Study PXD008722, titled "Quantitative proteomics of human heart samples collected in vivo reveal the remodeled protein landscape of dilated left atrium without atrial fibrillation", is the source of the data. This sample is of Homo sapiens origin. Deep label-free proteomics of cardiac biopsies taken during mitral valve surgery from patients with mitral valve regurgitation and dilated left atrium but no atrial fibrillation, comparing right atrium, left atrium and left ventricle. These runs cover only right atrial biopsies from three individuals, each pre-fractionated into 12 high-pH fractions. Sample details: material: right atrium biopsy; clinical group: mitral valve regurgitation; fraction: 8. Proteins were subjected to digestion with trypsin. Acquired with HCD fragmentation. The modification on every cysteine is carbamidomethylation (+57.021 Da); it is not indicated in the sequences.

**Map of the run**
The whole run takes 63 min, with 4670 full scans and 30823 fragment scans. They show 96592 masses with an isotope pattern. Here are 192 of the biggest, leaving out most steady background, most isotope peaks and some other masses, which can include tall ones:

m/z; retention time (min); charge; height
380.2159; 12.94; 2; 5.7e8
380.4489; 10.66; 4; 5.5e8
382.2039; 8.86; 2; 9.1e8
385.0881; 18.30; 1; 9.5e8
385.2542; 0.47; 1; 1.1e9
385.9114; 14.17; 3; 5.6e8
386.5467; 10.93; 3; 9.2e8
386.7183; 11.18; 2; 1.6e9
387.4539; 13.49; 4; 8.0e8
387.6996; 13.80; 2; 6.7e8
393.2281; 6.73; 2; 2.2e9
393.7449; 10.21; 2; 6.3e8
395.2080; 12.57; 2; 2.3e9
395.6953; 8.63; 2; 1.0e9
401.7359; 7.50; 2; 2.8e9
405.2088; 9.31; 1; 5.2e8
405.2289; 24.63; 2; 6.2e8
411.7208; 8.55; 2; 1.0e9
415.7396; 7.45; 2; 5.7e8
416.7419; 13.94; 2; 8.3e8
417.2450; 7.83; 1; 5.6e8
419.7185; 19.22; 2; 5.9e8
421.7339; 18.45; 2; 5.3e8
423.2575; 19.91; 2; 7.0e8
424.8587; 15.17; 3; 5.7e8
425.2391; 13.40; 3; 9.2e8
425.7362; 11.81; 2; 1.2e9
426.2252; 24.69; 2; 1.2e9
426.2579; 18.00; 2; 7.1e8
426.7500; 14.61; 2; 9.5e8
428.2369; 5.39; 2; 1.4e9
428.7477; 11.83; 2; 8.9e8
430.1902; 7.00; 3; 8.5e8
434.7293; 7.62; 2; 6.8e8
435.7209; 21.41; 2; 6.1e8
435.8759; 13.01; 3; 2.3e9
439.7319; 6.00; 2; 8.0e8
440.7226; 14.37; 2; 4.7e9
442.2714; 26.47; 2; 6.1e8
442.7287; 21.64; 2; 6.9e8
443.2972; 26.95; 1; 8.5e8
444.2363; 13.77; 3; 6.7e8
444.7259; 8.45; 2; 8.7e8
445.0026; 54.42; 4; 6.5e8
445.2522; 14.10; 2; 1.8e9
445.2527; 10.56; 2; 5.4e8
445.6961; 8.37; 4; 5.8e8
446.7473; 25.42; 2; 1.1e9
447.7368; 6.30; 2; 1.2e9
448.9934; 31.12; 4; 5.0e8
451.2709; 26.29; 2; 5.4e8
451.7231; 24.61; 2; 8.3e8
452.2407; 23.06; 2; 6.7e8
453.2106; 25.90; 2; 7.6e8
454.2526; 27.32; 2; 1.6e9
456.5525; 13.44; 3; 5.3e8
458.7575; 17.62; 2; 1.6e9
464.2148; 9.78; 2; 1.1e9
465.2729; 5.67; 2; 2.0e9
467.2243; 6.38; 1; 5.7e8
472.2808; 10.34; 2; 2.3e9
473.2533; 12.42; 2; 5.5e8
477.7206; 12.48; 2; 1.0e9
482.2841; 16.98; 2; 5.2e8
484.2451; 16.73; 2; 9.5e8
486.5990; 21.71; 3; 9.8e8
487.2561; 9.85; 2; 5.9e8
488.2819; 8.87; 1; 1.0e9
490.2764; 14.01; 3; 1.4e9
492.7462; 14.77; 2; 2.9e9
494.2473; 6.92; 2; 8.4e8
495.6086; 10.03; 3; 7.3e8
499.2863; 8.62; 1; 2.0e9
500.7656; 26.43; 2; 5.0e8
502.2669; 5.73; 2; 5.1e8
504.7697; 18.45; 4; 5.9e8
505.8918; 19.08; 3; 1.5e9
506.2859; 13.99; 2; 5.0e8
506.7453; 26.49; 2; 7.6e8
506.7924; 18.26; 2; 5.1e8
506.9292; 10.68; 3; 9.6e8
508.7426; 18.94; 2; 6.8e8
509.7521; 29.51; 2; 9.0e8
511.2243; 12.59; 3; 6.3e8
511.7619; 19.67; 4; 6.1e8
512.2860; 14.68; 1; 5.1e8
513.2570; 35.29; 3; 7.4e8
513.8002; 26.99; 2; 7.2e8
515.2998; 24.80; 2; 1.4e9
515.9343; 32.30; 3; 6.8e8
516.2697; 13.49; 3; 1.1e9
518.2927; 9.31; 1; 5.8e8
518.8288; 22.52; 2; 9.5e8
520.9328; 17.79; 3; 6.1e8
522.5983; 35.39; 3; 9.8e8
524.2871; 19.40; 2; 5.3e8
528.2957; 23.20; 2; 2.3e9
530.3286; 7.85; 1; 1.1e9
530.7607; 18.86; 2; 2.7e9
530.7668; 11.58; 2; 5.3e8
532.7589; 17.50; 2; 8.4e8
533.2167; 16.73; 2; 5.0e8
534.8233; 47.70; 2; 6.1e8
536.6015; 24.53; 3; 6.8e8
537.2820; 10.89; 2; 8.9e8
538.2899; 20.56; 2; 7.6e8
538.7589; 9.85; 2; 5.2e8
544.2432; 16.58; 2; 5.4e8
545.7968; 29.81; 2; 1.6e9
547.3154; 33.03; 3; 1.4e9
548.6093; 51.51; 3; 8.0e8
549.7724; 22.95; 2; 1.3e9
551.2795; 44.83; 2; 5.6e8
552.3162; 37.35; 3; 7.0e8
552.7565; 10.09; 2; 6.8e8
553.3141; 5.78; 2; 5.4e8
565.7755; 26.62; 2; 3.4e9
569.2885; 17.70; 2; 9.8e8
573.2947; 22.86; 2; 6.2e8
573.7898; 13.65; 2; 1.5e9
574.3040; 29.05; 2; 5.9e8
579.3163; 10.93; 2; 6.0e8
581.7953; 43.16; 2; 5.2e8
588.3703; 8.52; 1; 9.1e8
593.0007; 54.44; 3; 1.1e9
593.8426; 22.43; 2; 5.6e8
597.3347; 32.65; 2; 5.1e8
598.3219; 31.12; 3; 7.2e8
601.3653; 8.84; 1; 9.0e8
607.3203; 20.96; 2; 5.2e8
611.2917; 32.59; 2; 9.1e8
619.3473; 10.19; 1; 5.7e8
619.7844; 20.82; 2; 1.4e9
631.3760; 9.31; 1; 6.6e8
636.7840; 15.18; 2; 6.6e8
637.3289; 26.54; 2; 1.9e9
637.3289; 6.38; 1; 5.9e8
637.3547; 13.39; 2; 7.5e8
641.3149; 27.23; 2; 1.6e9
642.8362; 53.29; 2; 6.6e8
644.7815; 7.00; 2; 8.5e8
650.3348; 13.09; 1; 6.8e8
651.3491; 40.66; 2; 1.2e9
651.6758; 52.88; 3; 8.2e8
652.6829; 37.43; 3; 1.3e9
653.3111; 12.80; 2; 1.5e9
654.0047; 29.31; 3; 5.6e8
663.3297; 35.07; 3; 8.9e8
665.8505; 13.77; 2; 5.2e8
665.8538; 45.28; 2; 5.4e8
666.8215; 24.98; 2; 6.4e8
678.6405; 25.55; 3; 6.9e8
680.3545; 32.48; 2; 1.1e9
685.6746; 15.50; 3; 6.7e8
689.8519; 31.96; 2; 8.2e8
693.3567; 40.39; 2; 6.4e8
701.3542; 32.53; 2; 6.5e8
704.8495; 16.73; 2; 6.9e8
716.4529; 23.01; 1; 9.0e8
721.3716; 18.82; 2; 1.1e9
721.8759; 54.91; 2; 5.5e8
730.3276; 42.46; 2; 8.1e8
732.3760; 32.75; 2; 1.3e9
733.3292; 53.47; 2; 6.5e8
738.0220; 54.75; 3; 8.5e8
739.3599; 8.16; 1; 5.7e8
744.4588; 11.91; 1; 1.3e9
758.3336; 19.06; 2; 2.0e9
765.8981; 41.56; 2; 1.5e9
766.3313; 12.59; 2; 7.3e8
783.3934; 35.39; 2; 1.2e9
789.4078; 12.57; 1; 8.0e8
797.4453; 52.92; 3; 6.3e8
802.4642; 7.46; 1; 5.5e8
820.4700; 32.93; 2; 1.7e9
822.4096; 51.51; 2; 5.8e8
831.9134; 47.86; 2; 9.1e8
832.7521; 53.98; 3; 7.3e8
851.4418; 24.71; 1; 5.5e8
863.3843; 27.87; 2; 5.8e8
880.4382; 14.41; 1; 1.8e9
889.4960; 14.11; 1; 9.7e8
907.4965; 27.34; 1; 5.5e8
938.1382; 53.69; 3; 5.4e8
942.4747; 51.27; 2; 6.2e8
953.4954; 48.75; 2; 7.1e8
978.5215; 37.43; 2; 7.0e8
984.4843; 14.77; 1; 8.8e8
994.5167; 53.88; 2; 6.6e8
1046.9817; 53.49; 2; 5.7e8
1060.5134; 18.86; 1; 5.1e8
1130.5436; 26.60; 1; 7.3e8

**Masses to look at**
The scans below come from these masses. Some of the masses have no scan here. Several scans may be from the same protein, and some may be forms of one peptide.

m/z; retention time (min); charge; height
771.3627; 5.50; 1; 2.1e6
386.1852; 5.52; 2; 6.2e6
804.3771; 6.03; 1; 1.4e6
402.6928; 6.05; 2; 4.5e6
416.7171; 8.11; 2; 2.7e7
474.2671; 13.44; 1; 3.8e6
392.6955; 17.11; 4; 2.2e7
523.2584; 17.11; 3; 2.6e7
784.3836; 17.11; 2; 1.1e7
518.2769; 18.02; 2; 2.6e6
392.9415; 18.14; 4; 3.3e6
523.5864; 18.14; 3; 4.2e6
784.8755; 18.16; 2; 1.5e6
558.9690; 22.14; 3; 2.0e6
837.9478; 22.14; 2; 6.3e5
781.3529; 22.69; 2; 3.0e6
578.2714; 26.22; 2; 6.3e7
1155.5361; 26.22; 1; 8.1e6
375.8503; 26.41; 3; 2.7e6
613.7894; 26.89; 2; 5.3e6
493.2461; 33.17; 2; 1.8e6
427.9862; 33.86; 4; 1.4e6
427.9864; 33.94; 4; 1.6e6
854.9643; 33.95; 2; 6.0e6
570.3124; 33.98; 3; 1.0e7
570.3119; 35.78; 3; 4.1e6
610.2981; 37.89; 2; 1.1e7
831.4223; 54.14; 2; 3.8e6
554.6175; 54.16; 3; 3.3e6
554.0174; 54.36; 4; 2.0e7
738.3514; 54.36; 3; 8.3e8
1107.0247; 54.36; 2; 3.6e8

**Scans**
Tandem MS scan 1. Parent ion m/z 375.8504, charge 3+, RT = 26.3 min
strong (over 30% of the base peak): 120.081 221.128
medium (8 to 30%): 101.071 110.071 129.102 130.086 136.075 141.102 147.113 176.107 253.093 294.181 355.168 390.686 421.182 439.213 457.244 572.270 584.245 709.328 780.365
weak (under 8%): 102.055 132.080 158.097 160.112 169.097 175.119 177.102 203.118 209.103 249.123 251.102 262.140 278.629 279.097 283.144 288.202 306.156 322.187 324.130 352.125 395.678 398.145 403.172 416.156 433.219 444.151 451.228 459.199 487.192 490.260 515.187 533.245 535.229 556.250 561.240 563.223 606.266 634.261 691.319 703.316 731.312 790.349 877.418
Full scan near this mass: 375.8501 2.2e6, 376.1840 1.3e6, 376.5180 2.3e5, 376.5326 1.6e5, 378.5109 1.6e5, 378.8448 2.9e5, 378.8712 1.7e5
Fragment annotation: y1 +K 147.113; y2 +F 294.181; y3 +Y 457.244; y4 +D 572.270; y5 +H 709.328; y5++ 355.168; y6 +A 780.365; y6++ 390.686; y7 +P 877.418; y7++ 439.213; b2 +TF 249.123; y1-H2O 129.102; y1-NH3 130.086; y5-H2O 691.319; a2 221.128; int. PA-CO 141.102; int. PA 169.097; int. AH 209.103; int. DY-CO 251.102; int. HD 253.093; int. DY 279.097; int. PAH 306.156; int. AHD 324.130; int. HDY 416.156; int. PAHD 421.182; int. AHDY 487.192; int. HDYF 563.223; int. PAHDY 584.245; int. PAHDYF 731.312; imm H 110.071; imm F 120.081; imm Y 136.075
Putative peptide: TFPAHDYFK
Certainty: almost certain, 99%
Could also be: none found
Protein: Rab GTPase-activating protein 1 (RABGAP1, Q9Y3P9) (or a close relative)

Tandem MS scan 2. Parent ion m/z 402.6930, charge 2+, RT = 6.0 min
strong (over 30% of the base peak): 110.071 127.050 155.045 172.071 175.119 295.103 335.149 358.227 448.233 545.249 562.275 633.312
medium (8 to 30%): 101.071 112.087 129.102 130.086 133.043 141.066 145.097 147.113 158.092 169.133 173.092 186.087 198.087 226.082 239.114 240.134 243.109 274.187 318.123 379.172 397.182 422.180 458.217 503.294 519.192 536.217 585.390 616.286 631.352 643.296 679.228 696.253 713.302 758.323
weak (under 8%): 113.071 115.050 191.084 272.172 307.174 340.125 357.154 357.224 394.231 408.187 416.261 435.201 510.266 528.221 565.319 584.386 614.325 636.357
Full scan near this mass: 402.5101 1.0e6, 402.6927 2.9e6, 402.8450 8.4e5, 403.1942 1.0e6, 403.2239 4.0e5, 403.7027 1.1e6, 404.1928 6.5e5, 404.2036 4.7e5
Fragment annotation: y1 +R 175.119; y2 +C 335.149; y3 +L 448.233; y4 +N 562.275; y5 +A 633.312; b2 +GN 172.071; b3 +A 243.109; b4 +N 357.154; y1-NH3 158.092; y2-NH3 318.123; y4-NH3 545.249; y5-NH3 616.286; b2-NH3 155.045; b3-NH3 226.082; b4-NH3 340.125; int. NA 186.087; imm R-NH3 112.087; imm C(cam) 133.043
Putative peptide: GNANLCR
Certainty: almost certain, 99%
Could also be: none found
Protein: Rabankyrin-5 (ANKFY1, Q9P2R3)

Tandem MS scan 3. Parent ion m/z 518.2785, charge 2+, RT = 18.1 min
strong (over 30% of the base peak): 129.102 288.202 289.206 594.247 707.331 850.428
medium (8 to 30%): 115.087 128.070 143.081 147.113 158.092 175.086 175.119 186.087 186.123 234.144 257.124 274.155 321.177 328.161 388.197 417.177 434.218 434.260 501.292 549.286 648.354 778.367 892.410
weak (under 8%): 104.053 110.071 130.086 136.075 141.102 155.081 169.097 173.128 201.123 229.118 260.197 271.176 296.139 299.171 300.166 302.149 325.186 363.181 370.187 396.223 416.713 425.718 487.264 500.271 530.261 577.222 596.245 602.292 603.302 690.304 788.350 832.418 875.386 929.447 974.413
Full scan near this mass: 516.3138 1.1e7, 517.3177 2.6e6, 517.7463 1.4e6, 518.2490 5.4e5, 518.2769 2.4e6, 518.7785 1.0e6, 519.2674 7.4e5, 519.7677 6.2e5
Fragment annotation: y1 +K 147.113; y2 +S 234.144; y3 +S 321.177; y4 +L 434.260; y5 +D 549.286; y6 +V 648.354; y7 +W[+15.9949] 850.428; y7++ 425.718; b2 +GK 186.123; b3 +W[+15.9949] 388.197; b4 +V 487.264; b5 +D 602.292; y1-H2O 129.102; y1-NH3 130.086; y7-H2O 832.418; y7-H2O++ 416.713; b2-NH3 169.097; b3-H2O 370.187; int. W[+15.9949]VD 417.177; int. W[+15.9949]VDL 530.261
Putative peptide: GKW[+15.9949]VDLSSK
Certainty: highly likely, 90%
Could also be: none found
Protein: Myosin-binding protein C, cardiac-type (MYBPC3, Q14896)

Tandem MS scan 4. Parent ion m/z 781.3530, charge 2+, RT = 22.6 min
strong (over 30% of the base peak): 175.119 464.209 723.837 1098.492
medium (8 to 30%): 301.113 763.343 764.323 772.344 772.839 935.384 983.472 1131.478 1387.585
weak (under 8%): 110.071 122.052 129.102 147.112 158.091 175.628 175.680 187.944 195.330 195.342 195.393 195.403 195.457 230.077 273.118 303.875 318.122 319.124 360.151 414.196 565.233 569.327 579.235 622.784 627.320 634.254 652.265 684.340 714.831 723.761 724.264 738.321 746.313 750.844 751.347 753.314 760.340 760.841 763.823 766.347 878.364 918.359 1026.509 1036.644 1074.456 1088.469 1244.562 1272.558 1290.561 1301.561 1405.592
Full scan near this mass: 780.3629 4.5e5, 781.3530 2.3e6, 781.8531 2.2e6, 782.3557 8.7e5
Fragment annotation: y1 +R 175.119; y4 +SSD 464.209; y5 +D 579.235; y7 +PW[+15.9949] 878.364; y8 +G 935.384; y14++ 723.837; b3 +DGG 230.077; b4 +A 301.113; b5 +L 414.196; b7 +GR 627.320; b8 +G 684.340; b10 +PW[+15.9949] 983.472; b11 +D 1098.492; b13 +SS 1272.558; b14 +D 1387.585; y1-NH3 158.091; y2-NH3 273.118; y3-NH3 360.151; y8-NH3 918.359; y9-NH3 1074.456; y10-NH3 1131.478; y11-NH3 1244.562; y11-NH3++ 622.784; y14-H2O++ 714.831; p-H2O++ 772.344; p-NH3++ 772.839
Putative peptide: DGGALGRGPW[+15.9949]DSSDR
Certainty: more likely than not, 65%
Could also be: DGGALGRGP[+15.9949]WDSSDR (less likely, 10%)
Protein: Natriuretic peptides A (NPPA, P01160), if the peptide is right

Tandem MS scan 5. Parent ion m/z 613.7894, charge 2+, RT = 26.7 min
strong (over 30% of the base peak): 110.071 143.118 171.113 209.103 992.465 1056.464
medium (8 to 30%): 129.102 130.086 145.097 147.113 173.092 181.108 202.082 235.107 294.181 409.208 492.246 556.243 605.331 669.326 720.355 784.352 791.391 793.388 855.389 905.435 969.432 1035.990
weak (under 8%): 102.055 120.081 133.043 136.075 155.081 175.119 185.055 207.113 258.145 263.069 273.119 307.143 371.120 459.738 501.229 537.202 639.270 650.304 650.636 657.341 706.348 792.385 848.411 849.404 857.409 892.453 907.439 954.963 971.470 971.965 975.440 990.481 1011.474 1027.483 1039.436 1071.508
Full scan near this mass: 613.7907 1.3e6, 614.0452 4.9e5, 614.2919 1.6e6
Fragment annotation: y1 +K 147.113; y2 +F 294.181; y3 +D 409.208; y4 +M[+15.9949] 556.243; y5 +L 669.326; y6 +D 784.352; y7 +A 855.389; y8 +N 969.432; y9 +S 1056.464; b2 +AV 171.113; b3 +S 258.145; y1-H2O 129.102; y1-NH3 130.086; y4-CH4SO 492.246; y5-CH4SO 605.331; y6-CH4SO 720.355; y7-CH4SO 791.391; y8-CH4SO 905.435; y9-CH4SO 992.465; y9-NH3 1039.436; a2 143.118; int. SN 202.082; int. M[+15.9949]D 263.069; int. SNA 273.119; imm F 120.081
Putative peptide: AVSNADLM[+15.9949]DFK
Certainty: almost certain, 99%
Could also be: none found
Protein: Natriuretic peptides A (NPPA, P01160)

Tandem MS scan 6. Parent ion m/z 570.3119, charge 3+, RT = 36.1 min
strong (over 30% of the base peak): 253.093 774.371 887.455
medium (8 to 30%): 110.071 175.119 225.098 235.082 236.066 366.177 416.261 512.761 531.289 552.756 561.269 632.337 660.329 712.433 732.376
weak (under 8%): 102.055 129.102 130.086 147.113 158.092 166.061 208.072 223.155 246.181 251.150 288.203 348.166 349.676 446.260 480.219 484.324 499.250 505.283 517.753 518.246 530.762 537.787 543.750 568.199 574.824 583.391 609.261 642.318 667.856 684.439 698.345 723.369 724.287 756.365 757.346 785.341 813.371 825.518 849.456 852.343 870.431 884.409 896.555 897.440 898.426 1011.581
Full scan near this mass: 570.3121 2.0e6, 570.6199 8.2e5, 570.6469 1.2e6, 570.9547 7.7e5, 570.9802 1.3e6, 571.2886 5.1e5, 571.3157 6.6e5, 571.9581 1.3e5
Fragment annotation: y1 +K 147.113; y2 +V 246.181; y4 +AE 446.260; y6 +HD 698.345; y6++ 349.676; y7 +D 813.371; y8 +A 884.409; y9++ +L 499.250; b4 484.324; b5 +V 583.391; b6 +E 712.433; b7 +L 825.518; b8 +A 896.555; b9 +D 1011.581; b10++ +H 574.824; b11++ +D 632.337; b12++ +A 667.856; b13++ +E 732.376; y1-H2O 129.102; y1-NH3 130.086; b13-H2O++ 723.369; a6 684.439; imm E 102.055; imm H 110.071
Putative peptide: IRLTVELADHDAEVK
Certainty: almost certain, 99%
Could also be: none found
Protein: Myosin-binding protein C, cardiac-type (MYBPC3, Q14896)

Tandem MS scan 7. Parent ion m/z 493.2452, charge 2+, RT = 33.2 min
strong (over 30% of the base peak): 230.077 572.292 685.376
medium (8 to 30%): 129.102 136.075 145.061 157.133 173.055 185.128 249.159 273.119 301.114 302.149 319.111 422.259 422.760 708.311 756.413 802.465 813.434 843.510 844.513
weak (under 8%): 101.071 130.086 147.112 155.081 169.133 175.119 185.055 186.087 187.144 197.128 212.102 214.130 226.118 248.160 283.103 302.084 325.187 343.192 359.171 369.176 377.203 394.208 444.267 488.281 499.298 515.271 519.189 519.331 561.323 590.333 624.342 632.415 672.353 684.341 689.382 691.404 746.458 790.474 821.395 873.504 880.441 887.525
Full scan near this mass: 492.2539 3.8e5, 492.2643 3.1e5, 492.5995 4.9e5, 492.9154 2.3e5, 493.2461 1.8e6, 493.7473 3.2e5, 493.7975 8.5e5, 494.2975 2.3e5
Fragment annotation: y2 +PW 302.149; y3 +G 359.171; y4 +R 515.271; y5 +G 572.292; y6 +L 685.376; y6++ 343.192; y7 +A 756.413; y8 +G 813.434; b2 +DG 173.055; b3 +G 230.077; b4 +A 301.114; b8 684.341; b4-H2O 283.103; a2 145.061; a4 273.119; int. GP 155.081; int. AL-CO 157.133; int. AL 185.128; int. GGA 186.087; int. GR 214.130
Putative peptide: DGGALGRGPW
Certainty: almost certain, 99%
Could also be: none found
Protein: Natriuretic peptides A (NPPA, P01160)

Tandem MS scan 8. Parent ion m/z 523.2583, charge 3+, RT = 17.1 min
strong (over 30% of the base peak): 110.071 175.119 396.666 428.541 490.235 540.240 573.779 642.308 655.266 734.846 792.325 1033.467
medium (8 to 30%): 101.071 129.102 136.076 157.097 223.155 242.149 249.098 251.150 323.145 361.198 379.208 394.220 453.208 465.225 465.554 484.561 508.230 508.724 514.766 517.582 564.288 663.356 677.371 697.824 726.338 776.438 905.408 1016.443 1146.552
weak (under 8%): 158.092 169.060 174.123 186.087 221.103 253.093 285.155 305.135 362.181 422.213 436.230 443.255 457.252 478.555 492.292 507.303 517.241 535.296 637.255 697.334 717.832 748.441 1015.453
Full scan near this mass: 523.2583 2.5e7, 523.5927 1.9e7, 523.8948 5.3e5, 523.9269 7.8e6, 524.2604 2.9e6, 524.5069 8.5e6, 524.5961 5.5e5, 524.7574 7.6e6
Fragment annotation: y1 +R 175.119; y3 +YD 453.208; y4 +S 540.240; y5 +D 655.266; y6 +H 792.325; y6++ 396.666; y7 +L 905.408; y8 +Q 1033.467; y8++ 517.241; y9 +L 1146.552; y9++ 573.779; y10++ +H 642.308; y10+++ 428.541; y12++ +GQ 734.846; y12+++ 490.235; b2 +VG 157.097; b3 +Q 285.155; b4 +H 422.213; b5 +L 535.296; b6 +Q 663.356; b7 +L 776.438; b8++ +H 457.252; b9++ +D 514.766; y1-NH3 158.092; y5-H2O 637.255; y8-H2O 1015.453; y8-NH3 1016.443; y8-H2O++ 508.230; y8-NH3++ 508.724; y11-NH3++ 697.824; y12-NH3++ 726.338; a2 129.102; a4 394.220; a5 507.303; a7 748.441; p-NH3+++ 517.582; int. GQ 186.087; int. HL-CO 223.155; int. LQ 242.149; int. HL 251.150; int. HD 253.093; int. GQH 323.145; int. QHL 379.208; int. GQHL 436.230; int. HLQL 492.292; imm Q 101.071; imm H 110.071; imm Y 136.076
Putative peptide: VGQHLQLHDSYDR
Certainty: almost certain, 99%
Could also be: none found
Protein: Myosin-binding protein C, cardiac-type (MYBPC3, Q14896)

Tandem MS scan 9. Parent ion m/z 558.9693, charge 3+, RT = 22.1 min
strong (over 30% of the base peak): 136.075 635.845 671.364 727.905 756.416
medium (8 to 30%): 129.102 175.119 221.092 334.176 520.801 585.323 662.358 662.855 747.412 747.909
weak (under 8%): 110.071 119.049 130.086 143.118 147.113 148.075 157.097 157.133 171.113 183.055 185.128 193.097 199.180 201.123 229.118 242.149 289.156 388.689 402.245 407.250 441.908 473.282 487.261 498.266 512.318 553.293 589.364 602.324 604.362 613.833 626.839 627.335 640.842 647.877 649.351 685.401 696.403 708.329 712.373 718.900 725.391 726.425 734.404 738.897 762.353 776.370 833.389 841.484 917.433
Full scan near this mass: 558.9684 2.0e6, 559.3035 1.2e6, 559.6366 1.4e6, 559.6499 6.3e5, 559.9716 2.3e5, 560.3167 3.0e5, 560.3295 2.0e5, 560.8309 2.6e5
Fragment annotation: y1 +R 175.119; y5 589.364; y6 +H 726.425; y9++ +GTR 520.801; y10++ +E 585.323; y11++ +T 635.845; y12++ +A 671.364; y13++ +L 727.905; y14++ +G 756.416; b2 +YG 221.092; b3 +L 334.176; y11-H2O++ 626.839; y11-NH3++ 627.335; y12-H2O++ 662.358; y12-NH3++ 662.855; y13-H2O++ 718.900; y14-H2O++ 747.412; y14-NH3++ 747.909; a2 193.097; p-NH3+++ 553.293; int. GL-CO 143.118; int. LA-CO 157.133; int. GL 171.113; int. LA 185.128; int. TV 201.123; int. GLA 242.149; imm H 110.071; imm Y 136.075
Putative peptide: YGLATEGTRHTLTVR
Certainty: almost certain, 99%
Could also be: none found
Protein: Myosin-binding protein C, cardiac-type (MYBPC3, Q14896)

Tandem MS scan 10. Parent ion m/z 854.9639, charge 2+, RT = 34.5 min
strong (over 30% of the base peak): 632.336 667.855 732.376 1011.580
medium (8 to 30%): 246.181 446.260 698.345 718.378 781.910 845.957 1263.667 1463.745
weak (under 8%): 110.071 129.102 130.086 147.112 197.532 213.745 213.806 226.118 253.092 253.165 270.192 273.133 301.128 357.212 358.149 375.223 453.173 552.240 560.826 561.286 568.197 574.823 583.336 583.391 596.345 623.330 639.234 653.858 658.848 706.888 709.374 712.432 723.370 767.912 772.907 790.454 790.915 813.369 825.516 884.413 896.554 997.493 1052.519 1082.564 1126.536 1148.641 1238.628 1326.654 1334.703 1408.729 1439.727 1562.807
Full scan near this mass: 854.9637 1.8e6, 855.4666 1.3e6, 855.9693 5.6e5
The same neutral mass as scan 6, in a different charge state, but 2 min earlier. The peaks in common include scan 6's b12++, b13++, y1, y2, y4, y6, y7 and y8.
Fragment annotation: y1 +K 147.112; y2 +V 246.181; y3 +E 375.223; y4 +A 446.260; y5 +D 561.286; y6 +H 698.345; y7 +D 813.369; y8 +A 884.413; y9 +L 997.493; y10 +E 1126.536; y12 +TV 1326.654; y13 +L 1439.727; b2 +IR 270.192; b5 +LTV 583.391; b6 +E 712.432; b7 +L 825.516; b8 +A 896.554; b9 +D 1011.580; b10 +H 1148.641; b10++ 574.823; b11 +D 1263.667; b11++ 632.336; b12 +A 1334.703; b12++ 667.855; b13 +E 1463.745; b13++ 732.376; b14 +V 1562.807; b14++ 781.910; y1-H2O 129.102; y1-NH3 130.086; y3-H2O 357.212; b2-NH3 253.165; b11-H2O++ 623.330; b12-H2O++ 658.848; b13-H2O++ 723.370; b14-H2O++ 772.907; p-H2O++ 845.957; int. DH 253.092; int. HDAE 453.173; imm H 110.071
Putative peptide: IRLTVELADHDAEVK
Certainty: almost certain, 99%
Could also be: none found
Protein: Myosin-binding protein C, cardiac-type (MYBPC3, Q14896)

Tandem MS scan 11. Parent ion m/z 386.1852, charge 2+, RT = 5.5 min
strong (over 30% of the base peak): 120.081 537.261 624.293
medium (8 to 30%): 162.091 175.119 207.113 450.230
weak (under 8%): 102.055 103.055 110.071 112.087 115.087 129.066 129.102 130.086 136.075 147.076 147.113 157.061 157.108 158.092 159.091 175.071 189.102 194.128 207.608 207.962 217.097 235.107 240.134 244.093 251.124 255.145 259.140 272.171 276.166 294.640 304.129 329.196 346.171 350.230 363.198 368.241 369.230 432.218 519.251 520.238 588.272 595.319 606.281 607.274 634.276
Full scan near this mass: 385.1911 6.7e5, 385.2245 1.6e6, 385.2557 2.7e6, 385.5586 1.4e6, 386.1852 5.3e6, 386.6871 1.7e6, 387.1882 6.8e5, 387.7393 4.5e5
Fragment annotation: y1 +R 175.119; y2 +T 276.166; y3 +S 363.198; y4 +S 450.230; y5 +S 537.261; y6 +S 624.293; b2 +FS 235.107; y1-H2O 157.108; y1-NH3 158.092; y2-NH3 259.140; y3-NH3 346.171; y4-H2O 432.218; y5-H2O 519.251; y5-NH3 520.238; y6-H2O 606.281; b2-H2O 217.097; b3-H2O 304.129; a2 207.113; int. SS-CO 147.076; int. SS-H2O 157.061; int. SS 175.071; imm R-NH3 112.087; imm F 120.081
Putative peptide: FSSSSTR
Certainty: almost certain, 99%
Could also be: none found
Protein: Serine/threonine/tyrosine-interacting-like protein 2 (STYXL2, Q5VZP5)

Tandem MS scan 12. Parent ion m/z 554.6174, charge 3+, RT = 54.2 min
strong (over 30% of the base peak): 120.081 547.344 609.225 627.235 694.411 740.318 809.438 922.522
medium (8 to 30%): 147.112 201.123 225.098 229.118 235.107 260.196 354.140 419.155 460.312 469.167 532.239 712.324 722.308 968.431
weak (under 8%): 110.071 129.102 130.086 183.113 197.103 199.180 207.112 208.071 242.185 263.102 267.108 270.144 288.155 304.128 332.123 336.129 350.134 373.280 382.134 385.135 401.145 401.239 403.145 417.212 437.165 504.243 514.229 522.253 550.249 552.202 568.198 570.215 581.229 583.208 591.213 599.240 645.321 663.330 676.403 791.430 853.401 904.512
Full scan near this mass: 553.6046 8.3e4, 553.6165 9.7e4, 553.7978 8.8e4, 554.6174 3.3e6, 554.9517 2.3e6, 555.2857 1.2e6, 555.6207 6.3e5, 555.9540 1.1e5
Fragment annotation: y1 +K 147.112; y2 +L 260.196; y3 +L 373.280; y4 +S 460.312; y5 +S 547.344; y6 +F 694.411; y7 +D 809.438; y8 +L 922.522; b2 +SH 225.098; b3 +E 354.140; b4 +D 469.167; b5 +T 570.215; b6 +G 627.235; b7 +I 740.318; b8 +L 853.401; b9 +D 968.431; y1-H2O 129.102; y1-NH3 130.086; y2-H2O 242.185; y6-H2O 676.403; y7-H2O 791.430; y8-H2O 904.512; b3-H2O 336.129; b5-H2O 552.202; b6-H2O 609.225; b7-H2O 722.308; a2 197.103; a6 599.240; a7 712.324; int. SL-H2O 183.113; int. SL 201.123; int. FS-CO 207.112; int. LD 229.118; int. FS 235.107; int. DF 263.102; int. HE 267.108; int. SSL-H2O 270.144; int. SSL 288.155; int. DFS-H2O 332.123; int. DFS 350.134; int. HED 382.134; int. SSLL 401.239; int. EDTG 403.145; int. DFSS 437.165; imm H 110.071; imm F 120.081
Putative peptide: SHEDTGILDFSSLLK
Certainty: almost certain, 99%
Could also be: none found
Protein: Myosin-binding protein C, cardiac-type (MYBPC3, Q14896)

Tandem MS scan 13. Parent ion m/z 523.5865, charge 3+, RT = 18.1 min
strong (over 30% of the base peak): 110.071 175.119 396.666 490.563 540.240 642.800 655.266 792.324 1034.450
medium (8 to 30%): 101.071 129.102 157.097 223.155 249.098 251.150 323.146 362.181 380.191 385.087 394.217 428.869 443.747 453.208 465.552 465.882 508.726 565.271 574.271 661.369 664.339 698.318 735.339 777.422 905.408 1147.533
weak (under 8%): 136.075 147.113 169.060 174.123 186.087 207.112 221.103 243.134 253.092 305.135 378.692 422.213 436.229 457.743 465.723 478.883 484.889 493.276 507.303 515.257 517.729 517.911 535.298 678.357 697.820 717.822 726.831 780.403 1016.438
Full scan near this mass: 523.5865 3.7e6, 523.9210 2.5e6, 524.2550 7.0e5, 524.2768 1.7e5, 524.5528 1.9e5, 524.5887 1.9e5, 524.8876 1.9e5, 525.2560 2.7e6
Against scan 8, the neutral mass is about 0.98 Da heavier. Recurring here: that scan's b5, y1, y3, y4, y5, y6, y6++ and y7. Moved by the same mass, divided by the ion's charge: scan 8's b6 to 664.339, b7 to 777.422, b8++ to 457.743, b9++ to 515.257, y8 to 1034.450.
Fragment annotation: y1 +R 175.119; y3 +YD 453.208; y4 +S 540.240; y5 +D 655.266; y6 +H 792.324; y6++ 396.666; y7 +L 905.408; y8 +Q[+0.9840] 1034.450; y8++ 517.729; y9 +L 1147.533; y9++ 574.271; y10++ +H 642.800; y10+++ 428.869; y12++ +GQ 735.339; y12+++ 490.563; b2 +VG 157.097; b4 +QH 422.213; b5 +L 535.298; b6 +Q[+0.9840] 664.339; b7 +L 777.422; b8++ +H 457.743; b9++ +D 515.257; b12++ +SYD 697.820; y8-H2O 1016.438; y8-H2O++ 508.726; y9-H2O++ 565.271; y11-NH3++ 698.318; y12-NH3++ 726.831; a2 129.102; a4 394.217; a5 507.303; p-NH3+++ 517.911; int. GQ 186.087; int. HL-CO 223.155; int. LQ[+0.9840] 243.134; int. HL 251.150; int. HD 253.092; int. GQH 323.146; int. HLQ[+0.9840] 380.191; int. GQHL 436.229; int. HLQ[+0.9840]L 493.276; imm Q 101.071; imm H 110.071; imm Y 136.075
Putative peptide: VGQHLQ[+0.9840]LHDSYDR
Certainty: almost certain, 99%
Could also be: none found
Protein: Myosin-binding protein C, cardiac-type (MYBPC3, Q14896)

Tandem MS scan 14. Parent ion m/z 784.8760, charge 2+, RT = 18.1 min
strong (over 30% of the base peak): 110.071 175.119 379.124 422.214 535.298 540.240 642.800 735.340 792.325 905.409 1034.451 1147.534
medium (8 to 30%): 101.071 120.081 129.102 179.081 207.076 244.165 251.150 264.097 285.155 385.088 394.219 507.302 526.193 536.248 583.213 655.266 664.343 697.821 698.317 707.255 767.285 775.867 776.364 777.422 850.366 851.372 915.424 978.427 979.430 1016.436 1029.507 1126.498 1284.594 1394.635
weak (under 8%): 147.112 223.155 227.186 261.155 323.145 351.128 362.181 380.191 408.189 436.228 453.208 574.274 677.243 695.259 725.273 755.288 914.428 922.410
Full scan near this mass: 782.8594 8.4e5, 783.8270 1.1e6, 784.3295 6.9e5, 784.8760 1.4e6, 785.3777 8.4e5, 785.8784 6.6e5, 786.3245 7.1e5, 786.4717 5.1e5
Same neutral mass as scan 13, in a different charge state and at about the same time. Shared peaks include that scan's y5, y6, y7, y8, y9, y9++, y10++ and y12++.
Fragment annotation: y1 +R 175.119; y3 +YD 453.208; y4 +S 540.240; y5 +D 655.266; y6 +H 792.325; y7 +L 905.409; y8 +Q[+0.9840] 1034.451; y9 +L 1147.534; y9++ 574.274; y10 +H 1284.594; y10++ 642.800; y12++ +GQ 735.340; b3 +VGQ 285.155; b4 +H 422.214; b5 +L 535.298; b6 +Q[+0.9840] 664.343; b7 +L 777.422; b9 +HD 1029.507; b12 +SYD 1394.635; b12++ 697.821; y8-H2O 1016.436; y11-NH3++ 698.317; a2 129.102; a4 394.219; a5 507.302; p-H2O++ 775.867; p-NH3++ 776.364; int. HL-CO 223.155; int. HL 251.150; int. GQH 323.145; int. HLQ[+0.9840] 380.191; int. GQHL 436.228; imm Q 101.071; imm H 110.071
Putative peptide: VGQHLQ[+0.9840]LHDSYDR
Certainty: almost certain, 99%
Could also be: none found
Protein: Myosin-binding protein C, cardiac-type (MYBPC3, Q14896)

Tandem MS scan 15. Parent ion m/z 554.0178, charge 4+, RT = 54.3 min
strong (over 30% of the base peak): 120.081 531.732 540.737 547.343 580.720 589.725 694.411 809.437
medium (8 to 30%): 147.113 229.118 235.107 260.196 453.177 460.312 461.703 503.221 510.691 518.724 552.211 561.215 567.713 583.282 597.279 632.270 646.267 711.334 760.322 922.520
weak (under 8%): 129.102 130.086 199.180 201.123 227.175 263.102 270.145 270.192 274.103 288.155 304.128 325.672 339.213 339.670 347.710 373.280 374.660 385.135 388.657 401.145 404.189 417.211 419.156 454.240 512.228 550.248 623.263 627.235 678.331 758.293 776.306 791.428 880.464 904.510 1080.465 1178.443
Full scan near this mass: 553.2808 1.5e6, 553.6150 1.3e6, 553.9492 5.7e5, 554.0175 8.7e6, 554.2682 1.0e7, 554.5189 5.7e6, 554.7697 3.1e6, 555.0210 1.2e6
Relative to scan 12, the neutral mass is about 551.21 Da heavier. Shared peaks include scan 12's y1, y2, y3, y4, y5, y6, y7 and y8. Moved by the same mass: scan 12's b2 to 776.306 (b6 here), b6 to 1178.443 (b10 here).
Fragment annotation: y1 +K 147.113; y2 +L 260.196; y3 +L 373.280; y4 +S 460.312; y5 +S 547.343; y6 +F 694.411; y6++ 347.710; y7 +D 809.437; y8 +L 922.520; b2 +RI 270.192; b4 +S[+79.9663]D 552.211; b6 +SH 776.306; b6++ 388.657; b7++ +E 453.177; b8++ +D 510.691; b9++ +T 561.215; b10 +G 1178.443; b10++ 589.725; b11++ +I 646.267; b13++ +LD 760.322; y1-H2O 129.102; y1-NH3 130.086; y7-H2O 791.428; y8-H2O 904.510; b3-H3PO4 339.213; b4-H3PO4 454.240; b6-H3PO4 678.331; b6-H2O 758.293; b6-H3PO4++ 339.670; b7-H3PO4++ 404.189; b8-H3PO4++ 461.703; b9-H3PO4++ 512.228; b10-H3PO4 1080.465; b10-H3PO4++ 540.737; b10-H2O++ 580.720; b11-H3PO4++ 597.279; b13-H3PO4++ 711.334; int. IL-CO 199.180; int. SL 201.123; int. IL 227.175; int. LD 229.118; int. FS 235.107; int. DF 263.102; int. SSL-H2O 270.145; int. DTG 274.103; int. SSL 288.155; imm F 120.081
Putative peptide: RIS[+79.9663]DSHEDTGILDFSSLLK
Certainty: highly likely, 95%
Could also be: none found
Protein: Myosin-binding protein C, cardiac-type (MYBPC3, Q14896)

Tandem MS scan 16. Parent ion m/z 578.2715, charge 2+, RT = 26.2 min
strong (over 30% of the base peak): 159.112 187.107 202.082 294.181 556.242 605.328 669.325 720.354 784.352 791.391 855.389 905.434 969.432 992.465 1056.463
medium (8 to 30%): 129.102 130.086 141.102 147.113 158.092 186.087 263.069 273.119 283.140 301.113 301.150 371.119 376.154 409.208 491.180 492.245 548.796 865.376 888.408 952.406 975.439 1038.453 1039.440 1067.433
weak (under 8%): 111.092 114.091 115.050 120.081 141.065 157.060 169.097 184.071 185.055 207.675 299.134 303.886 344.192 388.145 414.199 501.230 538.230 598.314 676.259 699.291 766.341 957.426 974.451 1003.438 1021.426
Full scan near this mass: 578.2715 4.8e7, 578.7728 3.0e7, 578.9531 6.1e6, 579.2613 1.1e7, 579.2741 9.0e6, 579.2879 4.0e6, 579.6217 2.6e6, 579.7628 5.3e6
Compared with scan 5, the neutral mass is about 71.04 Da lighter. Recurring here: that scan's y2, y3, y4, y5, y6, y7, y8 and y9. Shifted by that mass: scan 5's b3 to 187.107 (b2 here).
Fragment annotation: y1 +K 147.113; y2 +F 294.181; y3 +D 409.208; y4 +M[+15.9949] 556.242; y5 +L 669.325; y6 +D 784.352; y7 +A 855.389; y8 +N 969.432; y9 +S 1056.463; b2 +VS 187.107; b3 +N 301.150; y1-H2O 129.102; y1-NH3 130.086; y4-CH4SO 492.245; y4-H2O 538.230; y5-CH4SO 605.328; y6-CH4SO 720.354; y6-H2O 766.341; y7-CH4SO 791.391; y8-CH4SO 905.434; y8-NH3 952.406; y9-CH4SO 992.465; y9-H2O 1038.453; y9-NH3 1039.440; b2-H2O 169.097; b3-H2O 283.140; a2 159.112; int. NA-CO 158.092; int. SN-H2O 184.071; int. NA 186.087; int. SN 202.082; int. M[+15.9949]D 263.069; int. SNA 273.119; int. NAD 301.113; int. DLM[+15.9949] 376.154; int. SNAD 388.145; int. NADL 414.199; int. DLM[+15.9949]D 491.180; imm F 120.081
Putative peptide: VSNADLM[+15.9949]DFK
Certainty: almost certain, 99%
Could also be: none found
Protein: Natriuretic peptides A (NPPA, P01160)

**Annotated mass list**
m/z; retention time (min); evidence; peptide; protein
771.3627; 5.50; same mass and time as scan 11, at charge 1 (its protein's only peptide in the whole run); FSSSSTR; STYXL2 (rests on one peptide)
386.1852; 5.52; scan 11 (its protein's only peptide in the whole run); FSSSSTR; STYXL2 (rests on one peptide)
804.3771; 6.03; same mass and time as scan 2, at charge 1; GNANLCR; ANKFY1
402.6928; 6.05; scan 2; GNANLCR; ANKFY1
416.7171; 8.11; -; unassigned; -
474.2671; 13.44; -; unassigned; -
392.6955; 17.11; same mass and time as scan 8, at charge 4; VGQHLQLHDSYDR; MYBPC3
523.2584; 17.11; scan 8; VGQHLQLHDSYDR; MYBPC3
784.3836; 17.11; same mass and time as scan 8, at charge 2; VGQHLQLHDSYDR; MYBPC3
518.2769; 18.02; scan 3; GKW[+15.9949]VDLSSK; MYBPC3
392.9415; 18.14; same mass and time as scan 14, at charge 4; VGQHLQ[+0.9840]LHDSYDR; MYBPC3
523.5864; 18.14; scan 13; VGQHLQ[+0.9840]LHDSYDR; MYBPC3
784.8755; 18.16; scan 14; VGQHLQ[+0.9840]LHDSYDR; MYBPC3
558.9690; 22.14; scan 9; YGLATEGTRHTLTVR; MYBPC3
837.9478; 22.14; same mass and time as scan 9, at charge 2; YGLATEGTRHTLTVR; MYBPC3
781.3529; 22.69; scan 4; DGGALGRGPW[+15.9949]DSSDR (uncertain); NPPA, if the peptide is right
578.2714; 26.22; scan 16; VSNADLM[+15.9949]DFK; NPPA
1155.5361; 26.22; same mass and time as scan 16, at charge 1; VSNADLM[+15.9949]DFK; NPPA
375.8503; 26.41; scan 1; TFPAHDYFK; RABGAP1 (or a close relative)
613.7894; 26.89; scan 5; AVSNADLM[+15.9949]DFK; NPPA
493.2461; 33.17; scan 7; DGGALGRGPW; NPPA
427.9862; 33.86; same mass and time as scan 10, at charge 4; IRLTVELADHDAEVK; MYBPC3
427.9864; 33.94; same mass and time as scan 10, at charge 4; IRLTVELADHDAEVK; MYBPC3
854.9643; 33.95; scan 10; IRLTVELADHDAEVK; MYBPC3
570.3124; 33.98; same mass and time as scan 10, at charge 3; IRLTVELADHDAEVK; MYBPC3
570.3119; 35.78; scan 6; IRLTVELADHDAEVK; MYBPC3
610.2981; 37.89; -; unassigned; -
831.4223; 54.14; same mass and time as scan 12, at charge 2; SHEDTGILDFSSLLK; MYBPC3
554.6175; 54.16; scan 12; SHEDTGILDFSSLLK; MYBPC3
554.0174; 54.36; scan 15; RIS[+79.9663]DSHEDTGILDFSSLLK; MYBPC3
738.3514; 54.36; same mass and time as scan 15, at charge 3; RIS[+79.9663]DSHEDTGILDFSSLLK; MYBPC3
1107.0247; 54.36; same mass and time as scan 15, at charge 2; RIS[+79.9663]DSHEDTGILDFSSLLK; MYBPC3

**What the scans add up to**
- Scans 3, 6, 8, 9, 10, 12, 13, 14 and 15: 6 peptides of Myosin-binding protein C, cardiac-type (MYBPC3, Q14896). These scans cover residues 55-69, 194-215, 282-300 and 381-395 of its 1274 residues.
- Scans 5, 7 and 16: 3 peptides of Natriuretic peptides A (NPPA, P01160). These scans cover residues 31-41 and 93-102 of its 151 residues. Scan 4 may belong here too.